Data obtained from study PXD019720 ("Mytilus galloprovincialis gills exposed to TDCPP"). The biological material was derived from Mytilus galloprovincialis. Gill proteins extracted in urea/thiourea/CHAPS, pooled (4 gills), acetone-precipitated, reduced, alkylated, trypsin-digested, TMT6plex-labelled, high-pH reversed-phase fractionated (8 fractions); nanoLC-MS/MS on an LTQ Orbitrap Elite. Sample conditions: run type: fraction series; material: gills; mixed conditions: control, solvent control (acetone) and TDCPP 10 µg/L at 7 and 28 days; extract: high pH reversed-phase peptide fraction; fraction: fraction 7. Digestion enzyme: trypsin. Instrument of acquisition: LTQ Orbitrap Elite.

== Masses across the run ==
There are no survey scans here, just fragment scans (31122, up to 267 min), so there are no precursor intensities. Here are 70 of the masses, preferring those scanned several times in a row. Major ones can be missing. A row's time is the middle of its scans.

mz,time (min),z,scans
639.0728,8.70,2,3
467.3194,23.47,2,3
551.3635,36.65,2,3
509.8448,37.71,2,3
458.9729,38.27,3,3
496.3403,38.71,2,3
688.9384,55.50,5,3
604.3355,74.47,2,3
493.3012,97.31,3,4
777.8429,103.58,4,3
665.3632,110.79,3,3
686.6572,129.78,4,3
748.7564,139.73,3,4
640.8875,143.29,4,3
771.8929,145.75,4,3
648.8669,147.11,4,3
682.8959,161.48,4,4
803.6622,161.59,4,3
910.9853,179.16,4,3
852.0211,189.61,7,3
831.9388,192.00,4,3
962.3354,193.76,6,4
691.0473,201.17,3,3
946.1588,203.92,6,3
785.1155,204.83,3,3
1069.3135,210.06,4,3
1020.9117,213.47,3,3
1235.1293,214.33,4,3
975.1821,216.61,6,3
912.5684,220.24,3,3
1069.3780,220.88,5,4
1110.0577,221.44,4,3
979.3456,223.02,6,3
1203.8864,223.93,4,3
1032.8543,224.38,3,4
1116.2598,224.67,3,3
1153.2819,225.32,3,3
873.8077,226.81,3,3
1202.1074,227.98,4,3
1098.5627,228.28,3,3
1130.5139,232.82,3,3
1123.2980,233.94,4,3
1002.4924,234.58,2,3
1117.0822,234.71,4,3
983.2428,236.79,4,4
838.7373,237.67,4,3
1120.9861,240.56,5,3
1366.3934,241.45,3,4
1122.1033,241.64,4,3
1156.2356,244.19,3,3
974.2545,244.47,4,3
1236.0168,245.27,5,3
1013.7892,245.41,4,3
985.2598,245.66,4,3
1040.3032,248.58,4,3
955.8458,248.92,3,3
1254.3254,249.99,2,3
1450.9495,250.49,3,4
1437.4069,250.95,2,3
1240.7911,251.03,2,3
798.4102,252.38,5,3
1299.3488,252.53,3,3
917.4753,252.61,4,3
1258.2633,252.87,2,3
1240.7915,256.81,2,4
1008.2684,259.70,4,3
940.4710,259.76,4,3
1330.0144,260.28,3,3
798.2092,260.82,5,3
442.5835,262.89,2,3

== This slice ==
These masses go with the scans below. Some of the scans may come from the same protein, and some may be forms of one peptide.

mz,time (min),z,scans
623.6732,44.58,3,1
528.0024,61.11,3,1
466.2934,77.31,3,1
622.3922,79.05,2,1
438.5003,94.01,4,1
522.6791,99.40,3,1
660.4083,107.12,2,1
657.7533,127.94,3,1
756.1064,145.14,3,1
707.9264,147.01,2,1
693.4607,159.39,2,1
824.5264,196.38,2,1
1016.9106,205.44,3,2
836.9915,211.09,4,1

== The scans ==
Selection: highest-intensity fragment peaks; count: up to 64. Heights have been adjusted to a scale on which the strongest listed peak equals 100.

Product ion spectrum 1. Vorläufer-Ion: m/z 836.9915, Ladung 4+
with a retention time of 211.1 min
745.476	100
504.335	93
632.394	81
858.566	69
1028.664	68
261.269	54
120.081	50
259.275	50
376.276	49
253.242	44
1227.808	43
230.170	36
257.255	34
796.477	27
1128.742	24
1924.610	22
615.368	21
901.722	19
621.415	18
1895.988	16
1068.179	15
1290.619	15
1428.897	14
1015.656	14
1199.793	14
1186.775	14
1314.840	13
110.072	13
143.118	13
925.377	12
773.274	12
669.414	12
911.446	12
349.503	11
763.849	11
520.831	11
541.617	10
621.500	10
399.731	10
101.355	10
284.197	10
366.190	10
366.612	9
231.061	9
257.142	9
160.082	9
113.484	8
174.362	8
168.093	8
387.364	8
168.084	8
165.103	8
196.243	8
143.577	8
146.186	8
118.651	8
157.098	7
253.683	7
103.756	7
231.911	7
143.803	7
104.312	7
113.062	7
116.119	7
Best hit: (tmt)-VK(tmt)DLTIVSNNAGVDDFGLGLLLQQK(tmt)
How sure: 0.90
From: Succinyl-CoA:3-ketoacid-coenzyme A transferase (MGAL_10B079611, A0A8B6FUS2)
Ion assignments: 745.476 = y4, 504.335 = y2, 632.394 = y3, 858.566 = y5, 1028.664 = y7, 120.081 = F immonium, 376.276 = y1, 1227.808 = b7, 230.170 = intact tag, 1128.742 = b6, 615.368 = y3-NH3, 1015.656 = b5, 1314.840 = b8, 284.197 = int. LGL, 231.061 = int. DD, 157.098 = int. GV

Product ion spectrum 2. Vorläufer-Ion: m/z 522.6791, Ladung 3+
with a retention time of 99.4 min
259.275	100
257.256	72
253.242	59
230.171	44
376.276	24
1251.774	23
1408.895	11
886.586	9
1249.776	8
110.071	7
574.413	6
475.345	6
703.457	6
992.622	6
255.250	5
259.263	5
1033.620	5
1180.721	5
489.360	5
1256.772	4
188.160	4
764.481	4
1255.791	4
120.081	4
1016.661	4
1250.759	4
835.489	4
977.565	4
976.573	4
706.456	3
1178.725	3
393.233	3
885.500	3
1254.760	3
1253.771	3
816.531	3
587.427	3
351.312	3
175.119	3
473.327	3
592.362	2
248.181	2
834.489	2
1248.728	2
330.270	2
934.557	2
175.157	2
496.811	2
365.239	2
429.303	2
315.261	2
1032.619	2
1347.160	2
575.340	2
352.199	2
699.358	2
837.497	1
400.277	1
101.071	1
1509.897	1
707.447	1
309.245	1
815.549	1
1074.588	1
Best hit: (tmt)-YK(tmt)LEVVK(tmt)
How sure: 0.90
From: Carboxypeptidase E (MGAL_10B082010, A0A8B6EQP5)
Ion assignments: 230.171 = intact tag, 376.276 = y1, 574.413 = y3, 475.345 = y2, 703.457 = y4, 992.622 = b4, 393.233 = b1, 816.531 = y5, 496.811 = b4++, 365.239 = a1

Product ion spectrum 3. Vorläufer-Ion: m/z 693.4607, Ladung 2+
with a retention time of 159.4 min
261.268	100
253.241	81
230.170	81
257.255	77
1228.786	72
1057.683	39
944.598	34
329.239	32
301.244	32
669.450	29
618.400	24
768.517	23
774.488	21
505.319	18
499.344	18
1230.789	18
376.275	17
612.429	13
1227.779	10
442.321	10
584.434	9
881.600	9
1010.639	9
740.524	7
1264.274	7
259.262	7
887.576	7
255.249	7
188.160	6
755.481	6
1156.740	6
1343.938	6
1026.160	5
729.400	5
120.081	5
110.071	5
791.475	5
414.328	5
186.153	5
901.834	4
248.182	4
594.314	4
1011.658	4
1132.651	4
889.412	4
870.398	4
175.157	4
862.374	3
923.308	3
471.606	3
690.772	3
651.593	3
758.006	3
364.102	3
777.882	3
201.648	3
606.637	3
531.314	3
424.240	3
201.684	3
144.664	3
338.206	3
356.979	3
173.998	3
Best hit: (tmt)-VLGLGVLEK(tmt)
How sure: 0.99
From: Cadherin-like beta-sandwich-like domain-containing protein (MGAL_10B076900, A0A8B6DQ01)
Ion assignments: 230.170 = intact tag, 1057.683 = y8, 944.598 = y7, 329.239 = b1, 301.244 = a1, 669.450 = b5, 618.400 = y3, 768.517 = b6, 774.488 = y5, 505.319 = y2, 499.344 = b3, 376.275 = y1, 612.429 = b4, 442.321 = b2, 584.434 = a4, 881.600 = b7, 1010.639 = b8, 740.524 = a6, 887.576 = y6, 414.328 = a2

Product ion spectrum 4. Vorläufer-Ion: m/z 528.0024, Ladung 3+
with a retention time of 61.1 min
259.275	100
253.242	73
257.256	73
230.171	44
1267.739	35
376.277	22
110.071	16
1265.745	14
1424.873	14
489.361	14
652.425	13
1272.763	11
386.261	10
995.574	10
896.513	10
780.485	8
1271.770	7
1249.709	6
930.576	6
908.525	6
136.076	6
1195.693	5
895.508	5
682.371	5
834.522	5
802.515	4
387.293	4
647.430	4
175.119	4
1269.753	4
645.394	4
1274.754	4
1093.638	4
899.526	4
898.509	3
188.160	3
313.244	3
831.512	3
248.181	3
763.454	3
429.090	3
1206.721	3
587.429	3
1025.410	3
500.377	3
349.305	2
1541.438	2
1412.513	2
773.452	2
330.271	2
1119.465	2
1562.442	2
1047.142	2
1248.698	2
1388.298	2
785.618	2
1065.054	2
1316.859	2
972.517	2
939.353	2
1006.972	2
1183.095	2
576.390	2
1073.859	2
Best hit: (tmt)-K(tmt)SQQYLK(tmt)
How sure: 0.99
From: Myosin VI (MGAL_10B023042, A0A8B6H0Z6)
Ion assignments: 230.171 = intact tag, 376.277 = y1, 489.361 = y2, 652.425 = y3, 995.574 = y6, 780.485 = y4, 930.576 = b4, 908.525 = y5, 136.076 = Y immonium, 802.515 = b3, 1093.638 = b5, 763.454 = y4-NH3, 1206.721 = b6, 587.429 = b1

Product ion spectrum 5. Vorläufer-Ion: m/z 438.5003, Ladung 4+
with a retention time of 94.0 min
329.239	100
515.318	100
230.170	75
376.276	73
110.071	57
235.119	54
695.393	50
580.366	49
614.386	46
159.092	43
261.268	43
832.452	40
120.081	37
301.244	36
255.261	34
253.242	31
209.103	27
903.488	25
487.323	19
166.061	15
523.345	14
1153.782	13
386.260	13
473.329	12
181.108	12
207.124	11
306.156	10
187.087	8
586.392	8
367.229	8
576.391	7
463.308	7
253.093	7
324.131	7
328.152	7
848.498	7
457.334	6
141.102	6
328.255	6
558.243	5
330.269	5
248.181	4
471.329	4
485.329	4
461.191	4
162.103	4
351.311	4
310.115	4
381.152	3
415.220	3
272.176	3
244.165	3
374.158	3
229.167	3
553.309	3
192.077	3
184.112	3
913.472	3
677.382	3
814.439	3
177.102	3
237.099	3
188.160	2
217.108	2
Best hit: (tmt)-VWVPHAHDGFK(tmt)
How sure: 0.99
From: Myosin VI (MGAL_10B023042, A0A8B6H0Z6)
Ion assignments: 329.239 = b1, 515.318 = b2, 230.170 = intact tag, 376.276 = y1, 110.071 = H immonium, 235.119 = int. PH, 695.393 = y4, 580.366 = y3, 614.386 = b3, 159.092 = W immonium, 832.452 = y5, 120.081 = F immonium, 301.244 = a1, 209.103 = int. HA, 903.488 = y6, 487.323 = a2, 523.345 = y2, 181.108 = int. HA-CO, 207.124 = int. PH-CO, 306.156 = int. PHA, 586.392 = a3, 253.093 = int. HD, 324.131 = int. AHD, 848.498 = b5, 558.243 = int. PHAHD, 461.191 = int. HAHD, 310.115 = int. HDG, 381.152 = int. AHDG, 677.382 = y4-H2O, 814.439 = y5-H2O

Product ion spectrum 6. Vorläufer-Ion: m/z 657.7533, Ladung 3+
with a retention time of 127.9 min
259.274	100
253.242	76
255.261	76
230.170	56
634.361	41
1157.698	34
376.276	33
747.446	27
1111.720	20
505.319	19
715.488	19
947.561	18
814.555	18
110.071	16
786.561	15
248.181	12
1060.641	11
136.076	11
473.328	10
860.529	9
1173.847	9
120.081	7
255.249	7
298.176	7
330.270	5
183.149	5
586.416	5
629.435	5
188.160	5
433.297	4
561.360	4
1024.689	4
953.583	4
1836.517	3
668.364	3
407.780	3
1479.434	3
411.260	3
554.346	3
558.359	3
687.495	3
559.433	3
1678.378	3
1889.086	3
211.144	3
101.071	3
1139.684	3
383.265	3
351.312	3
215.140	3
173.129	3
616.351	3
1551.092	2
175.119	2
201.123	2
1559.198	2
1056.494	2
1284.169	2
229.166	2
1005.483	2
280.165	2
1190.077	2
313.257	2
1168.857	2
Best hit: (tmt)-K(tmt)QVPLSLIEEK(tmt)
How sure: 0.99
From: Ropporin-1-like protein (MGAL_10B036629, A0A8B6FG53)
Ion assignments: 230.170 = intact tag, 634.361 = y3, 1157.698 = y8, 376.276 = y1, 747.446 = y4, 1111.720 = b6, 505.319 = y2, 715.488 = b2, 947.561 = y6, 814.555 = b3, 786.561 = a3, 1060.641 = y7, 860.529 = y5, 298.176 = int. PLS, 1024.689 = b5, 407.780 = b3++, 411.260 = int. PLSL, 687.495 = a2, 559.433 = a1, 101.071 = Q immonium, 1139.684 = y8-H2O, 616.351 = y3-H2O, 280.165 = int. PLS-H2O

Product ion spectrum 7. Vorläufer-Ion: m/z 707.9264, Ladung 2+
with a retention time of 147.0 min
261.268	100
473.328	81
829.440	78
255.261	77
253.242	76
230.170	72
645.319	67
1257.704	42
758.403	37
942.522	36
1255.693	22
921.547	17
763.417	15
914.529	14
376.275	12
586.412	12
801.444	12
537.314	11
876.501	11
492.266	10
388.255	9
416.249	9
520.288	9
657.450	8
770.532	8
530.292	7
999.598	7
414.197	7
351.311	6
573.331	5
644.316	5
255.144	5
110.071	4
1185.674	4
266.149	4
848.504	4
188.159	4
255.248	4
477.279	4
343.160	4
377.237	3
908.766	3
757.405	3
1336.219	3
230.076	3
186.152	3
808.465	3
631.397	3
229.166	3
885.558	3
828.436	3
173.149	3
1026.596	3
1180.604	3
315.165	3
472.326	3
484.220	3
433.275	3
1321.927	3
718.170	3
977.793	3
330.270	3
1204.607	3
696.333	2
Best hit: (tmt)-WNDLALPK(tmt)
How sure: 0.99
From: Ropporin-1-like protein (MGAL_10B036629, A0A8B6FG53)
Ion assignments: 473.328 = y2, 829.440 = b5, 230.170 = intact tag, 645.319 = b3, 758.403 = b4, 942.522 = b6, 914.529 = a6, 376.275 = y1, 586.412 = y3, 801.444 = a5, 388.255 = a1, 416.249 = b1, 657.450 = y4, 770.532 = y5, 530.292 = b2, 999.598 = y7, 414.197 = int. NDLA, 343.160 = int. NDL, 885.558 = y6
Likely also present: (tmt)-FDLTGIPPAPR, charge 2, m/z 706.91; its peaks: 492.266 = b2, 537.314 = y5, 763.417 = b5, 808.465 = y8, 876.501 = b6, 921.547 = y9

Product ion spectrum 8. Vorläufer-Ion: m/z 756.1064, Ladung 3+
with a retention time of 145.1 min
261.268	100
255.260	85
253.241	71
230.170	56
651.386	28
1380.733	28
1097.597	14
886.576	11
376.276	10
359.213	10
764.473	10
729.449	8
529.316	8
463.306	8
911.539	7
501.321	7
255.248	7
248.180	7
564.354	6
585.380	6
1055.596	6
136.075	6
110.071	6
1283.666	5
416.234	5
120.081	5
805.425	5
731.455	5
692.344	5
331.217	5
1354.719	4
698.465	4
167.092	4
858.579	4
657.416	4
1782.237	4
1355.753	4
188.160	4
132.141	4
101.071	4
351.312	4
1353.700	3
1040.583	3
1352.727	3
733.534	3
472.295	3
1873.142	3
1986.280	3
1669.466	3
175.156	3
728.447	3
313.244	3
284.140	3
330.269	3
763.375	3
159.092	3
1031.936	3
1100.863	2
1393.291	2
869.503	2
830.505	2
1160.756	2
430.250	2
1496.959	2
Best hit: (tmt)-EGIK(tmt)PWGEFISTSK(tmt)
How sure: 0.99
From: PRA1 family protein (MGAL_10B003177, A0A8B6GK38)
Ion assignments: 230.170 = intact tag, 651.386 = y4, 1380.733 = y10, 1097.597 = y8, 886.576 = b4, 376.276 = y1, 359.213 = b1, 764.473 = y5, 529.316 = b3, 463.306 = y2, 911.539 = y6, 501.321 = a3, 564.354 = y3, 416.234 = b2, 120.081 = F immonium, 331.217 = a1, 858.579 = a4, 1040.583 = y7, 159.092 = W immonium, 869.503 = y11++

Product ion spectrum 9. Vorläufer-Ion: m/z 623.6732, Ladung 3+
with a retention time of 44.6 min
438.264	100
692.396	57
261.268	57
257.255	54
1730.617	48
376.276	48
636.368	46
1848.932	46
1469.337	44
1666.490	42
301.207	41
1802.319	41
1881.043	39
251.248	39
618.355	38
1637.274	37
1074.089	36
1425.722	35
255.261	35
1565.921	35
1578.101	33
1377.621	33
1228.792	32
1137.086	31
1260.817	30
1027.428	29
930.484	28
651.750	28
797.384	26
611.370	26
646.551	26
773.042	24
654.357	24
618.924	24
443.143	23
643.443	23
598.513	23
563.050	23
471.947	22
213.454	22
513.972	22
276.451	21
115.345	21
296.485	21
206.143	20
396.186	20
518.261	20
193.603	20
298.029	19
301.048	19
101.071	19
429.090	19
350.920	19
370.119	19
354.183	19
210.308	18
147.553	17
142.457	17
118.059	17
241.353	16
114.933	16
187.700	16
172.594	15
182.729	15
Best hit: (tmt)-AHPTPSQTQANMK(tmt)
How sure: 0.90
From: Nucleoprotein TPR (MGAL_10B025619, A0A8B6CWX9)
Ion assignments: 438.264 = b2, 692.396 = y4, 376.276 = y1, 636.368 = b4, 301.207 = b1, 618.355 = b4-H2O, 101.071 = Q immonium

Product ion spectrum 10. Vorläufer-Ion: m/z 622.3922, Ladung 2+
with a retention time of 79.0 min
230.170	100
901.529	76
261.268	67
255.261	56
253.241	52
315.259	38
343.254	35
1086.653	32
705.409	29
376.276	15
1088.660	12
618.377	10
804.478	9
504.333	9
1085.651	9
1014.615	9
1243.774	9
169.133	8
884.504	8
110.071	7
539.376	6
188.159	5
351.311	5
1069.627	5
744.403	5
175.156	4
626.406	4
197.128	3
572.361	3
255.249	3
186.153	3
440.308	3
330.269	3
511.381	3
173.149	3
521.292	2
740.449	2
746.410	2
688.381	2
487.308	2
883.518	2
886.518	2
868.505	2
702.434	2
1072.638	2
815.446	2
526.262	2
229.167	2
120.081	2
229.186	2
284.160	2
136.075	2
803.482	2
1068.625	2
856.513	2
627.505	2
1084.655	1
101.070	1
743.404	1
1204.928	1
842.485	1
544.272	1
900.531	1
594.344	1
Best hit: (tmt)-LPVSNQK(tmt)
How sure: 0.99
From: Uncharacterized protein (MGAL_10B020945, A0A8B6FME8)
Ion assignments: 230.170 = intact tag, 901.529 = y6, 315.259 = a1, 343.254 = b1, 705.409 = y4, 376.276 = y1, 618.377 = y3, 804.478 = y5, 504.333 = y2, 1243.774 = parent, 884.504 = y6-NH3, 539.376 = b3, 626.406 = b4, 440.308 = b2, 511.381 = a3, 740.449 = b5, 688.381 = y4-NH3, 487.308 = y2-NH3, 883.518 = y6-H2O, 868.505 = b6, 526.262 = int. PVSNQ, 284.160 = int. PVS, 101.070 = Q immonium

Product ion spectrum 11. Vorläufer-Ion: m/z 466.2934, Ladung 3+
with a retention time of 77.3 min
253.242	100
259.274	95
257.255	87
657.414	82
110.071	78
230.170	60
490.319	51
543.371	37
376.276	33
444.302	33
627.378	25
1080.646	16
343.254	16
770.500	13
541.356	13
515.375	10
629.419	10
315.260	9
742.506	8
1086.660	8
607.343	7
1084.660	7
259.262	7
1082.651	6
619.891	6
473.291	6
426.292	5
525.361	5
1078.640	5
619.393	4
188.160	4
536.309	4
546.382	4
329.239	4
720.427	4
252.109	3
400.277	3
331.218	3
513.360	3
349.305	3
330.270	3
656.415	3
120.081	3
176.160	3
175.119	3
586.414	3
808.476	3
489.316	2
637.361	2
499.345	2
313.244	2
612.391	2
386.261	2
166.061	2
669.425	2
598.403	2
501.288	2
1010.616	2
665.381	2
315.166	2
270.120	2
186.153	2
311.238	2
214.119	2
Best hit: (tmt)-ITVNIHNK(tmt)
How sure: 0.99
From: Uncharacterized protein (MGAL_10B084488, A0A8B6G2Q0)
Ion assignments: 657.414 = b4, 110.071 = H immonium, 230.170 = intact tag, 490.319 = y2, 543.371 = b3, 376.276 = y1, 444.302 = b2, 627.378 = y3, 343.254 = b1, 770.500 = b5, 515.375 = a3, 629.419 = a4, 315.260 = a1, 742.506 = a5, 473.291 = y2-NH3, 426.292 = b2-H2O, 525.361 = b3-H2O, 252.109 = int. HN, 315.166 = int. TVN, 214.119 = int. VN

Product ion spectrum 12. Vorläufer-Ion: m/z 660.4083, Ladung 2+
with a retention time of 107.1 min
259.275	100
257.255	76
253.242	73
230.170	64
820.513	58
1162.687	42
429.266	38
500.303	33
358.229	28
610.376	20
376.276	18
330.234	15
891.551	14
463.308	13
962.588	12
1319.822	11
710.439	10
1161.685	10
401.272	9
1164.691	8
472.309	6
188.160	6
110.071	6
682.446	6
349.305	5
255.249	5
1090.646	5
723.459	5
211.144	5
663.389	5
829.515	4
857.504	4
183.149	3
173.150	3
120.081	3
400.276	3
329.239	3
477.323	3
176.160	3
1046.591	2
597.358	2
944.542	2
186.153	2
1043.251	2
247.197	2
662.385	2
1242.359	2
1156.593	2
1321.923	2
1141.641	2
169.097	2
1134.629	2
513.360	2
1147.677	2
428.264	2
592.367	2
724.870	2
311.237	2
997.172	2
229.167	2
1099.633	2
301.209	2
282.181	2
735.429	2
Best hit: (tmt)-QAAPLFSK(tmt)
How sure: 0.99
From: Apoptosis inhibitor 5 (MGAL_10B004225, A0A8B6BZA9)
Ion assignments: 230.170 = intact tag, 820.513 = y5, 429.266 = b2, 500.303 = b3, 358.229 = b1, 610.376 = y3, 376.276 = y1, 330.234 = a1, 891.551 = y6, 463.308 = y2, 962.588 = y7, 710.439 = b5, 401.272 = a2, 472.309 = a3, 682.446 = a5, 723.459 = y4, 829.515 = a6, 857.504 = b6, 120.081 = F immonium, 597.358 = b4, 944.542 = b7, 592.367 = y3-H2O, 282.181 = int. APL

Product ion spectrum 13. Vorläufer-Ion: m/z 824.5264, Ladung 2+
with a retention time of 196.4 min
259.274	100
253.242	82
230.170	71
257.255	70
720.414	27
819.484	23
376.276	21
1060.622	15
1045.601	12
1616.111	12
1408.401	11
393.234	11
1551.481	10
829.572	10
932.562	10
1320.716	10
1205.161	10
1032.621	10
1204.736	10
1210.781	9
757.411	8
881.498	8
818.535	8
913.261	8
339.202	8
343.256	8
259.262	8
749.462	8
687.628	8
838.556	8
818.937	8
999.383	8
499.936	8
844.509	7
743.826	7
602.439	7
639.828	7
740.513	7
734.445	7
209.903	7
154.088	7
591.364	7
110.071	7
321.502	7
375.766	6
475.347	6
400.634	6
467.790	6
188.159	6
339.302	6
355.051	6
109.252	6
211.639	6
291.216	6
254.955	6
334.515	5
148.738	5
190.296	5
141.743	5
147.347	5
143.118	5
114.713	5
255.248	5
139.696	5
Best hit: (tmt)-LTFEVLQIVK(tmt)
How sure: 0.99
From: Signal recognition particle subunit SRP68 (MGAL_10B033792, A0A8B6H4W1)
Ion assignments: 230.170 = intact tag, 720.414 = b4, 819.484 = b5, 376.276 = y1, 1060.622 = b7, 829.572 = y5, 932.562 = b6, 1204.736 = y8, 343.256 = b1, 591.364 = b3, 475.347 = y2

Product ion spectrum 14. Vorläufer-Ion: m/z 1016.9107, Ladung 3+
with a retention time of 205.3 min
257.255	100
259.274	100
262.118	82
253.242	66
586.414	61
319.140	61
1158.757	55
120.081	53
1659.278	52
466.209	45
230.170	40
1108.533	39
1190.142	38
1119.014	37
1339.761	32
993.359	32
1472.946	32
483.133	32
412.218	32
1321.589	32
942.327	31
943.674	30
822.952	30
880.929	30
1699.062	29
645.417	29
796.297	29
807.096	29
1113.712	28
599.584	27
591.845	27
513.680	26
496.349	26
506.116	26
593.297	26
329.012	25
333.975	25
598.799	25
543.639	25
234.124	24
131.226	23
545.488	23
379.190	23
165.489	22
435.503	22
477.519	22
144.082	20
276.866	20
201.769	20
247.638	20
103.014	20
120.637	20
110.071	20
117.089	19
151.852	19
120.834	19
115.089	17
Best hit: NFGFVIFDSPEPVQSILSQK(tmt)PIK(tmt)
How sure: 0.90
From: Uncharacterized protein (MGAL_10B020945, A0A8B6FME8)
Ion assignments: 262.118 = b2, 586.414 = y3, 319.140 = b3, 1158.757 = y6, 120.081 = F immonium, 466.209 = b4, 230.170 = intact tag, 412.218 = int. PVQS, 943.674 = y4, 1699.062 = y11, 234.124 = a2

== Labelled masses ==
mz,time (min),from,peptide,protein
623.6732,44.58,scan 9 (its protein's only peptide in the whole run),(tmt)-AHPTPSQTQANMK(tmt),Nucleoprotein TPR (A0A8B6CWX9) (rests on one peptide)
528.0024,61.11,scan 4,(tmt)-K(tmt)SQQYLK(tmt),Myosin VI (A0A8B6H0Z6)
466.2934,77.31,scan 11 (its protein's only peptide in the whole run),(tmt)-ITVNIHNK(tmt),Uncharacterized protein (A0A8B6G2Q0) (rests on one peptide)
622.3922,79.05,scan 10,(tmt)-LPVSNQK(tmt),Uncharacterized protein (A0A8B6FME8)
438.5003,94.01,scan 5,(tmt)-VWVPHAHDGFK(tmt),Myosin VI (A0A8B6H0Z6)
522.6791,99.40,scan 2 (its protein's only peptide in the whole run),(tmt)-YK(tmt)LEVVK(tmt),Carboxypeptidase E (A0A8B6EQP5) (rests on one peptide)
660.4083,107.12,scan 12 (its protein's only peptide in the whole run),(tmt)-QAAPLFSK(tmt),Apoptosis inhibitor 5 (A0A8B6BZA9) (rests on one peptide)
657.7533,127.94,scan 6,(tmt)-K(tmt)QVPLSLIEEK(tmt),Ropporin-1-like protein (A0A8B6FG53)
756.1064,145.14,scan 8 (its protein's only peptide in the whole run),(tmt)-EGIK(tmt)PWGEFISTSK(tmt),PRA1 family protein (A0A8B6GK38) (rests on one peptide)
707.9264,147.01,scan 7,(tmt)-WNDLALPK(tmt),Ropporin-1-like protein (A0A8B6FG53)
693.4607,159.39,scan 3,(tmt)-VLGLGVLEK(tmt),Cadherin-like beta-sandwich-like domain-containing protein (A0A8B6DQ01)
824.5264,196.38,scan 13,(tmt)-LTFEVLQIVK(tmt),Signal recognition particle subunit SRP68 (A0A8B6H4W1)
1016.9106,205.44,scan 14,NFGFVIFDSPEPVQSILSQK(tmt)PIK(tmt),Uncharacterized protein (A0A8B6FME8)
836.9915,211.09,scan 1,(tmt)-VK(tmt)DLTIVSNNAGVDDFGLGLLLQQK(tmt),Succinyl-CoA:3-ketoacid-coenzyme A transferase (A0A8B6FUS2)

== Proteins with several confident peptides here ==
- Scans 4 and 5: 2 peptides of Myosin VI (MGAL_10B023042, A0A8B6H0Z6). These scans cover residues 7-17 and 297-303 of its 1258 residues.
- Scans 6 and 7: 2 peptides of Ropporin-1-like protein (MGAL_10B036629, A0A8B6FG53). These scans cover residues 92-110 of its 223 residues.
- Scans 10 and 14: 2 peptides of Uncharacterized protein (MGAL_10B020945, A0A8B6FME8). These scans cover residues 382-411 of its 486 residues.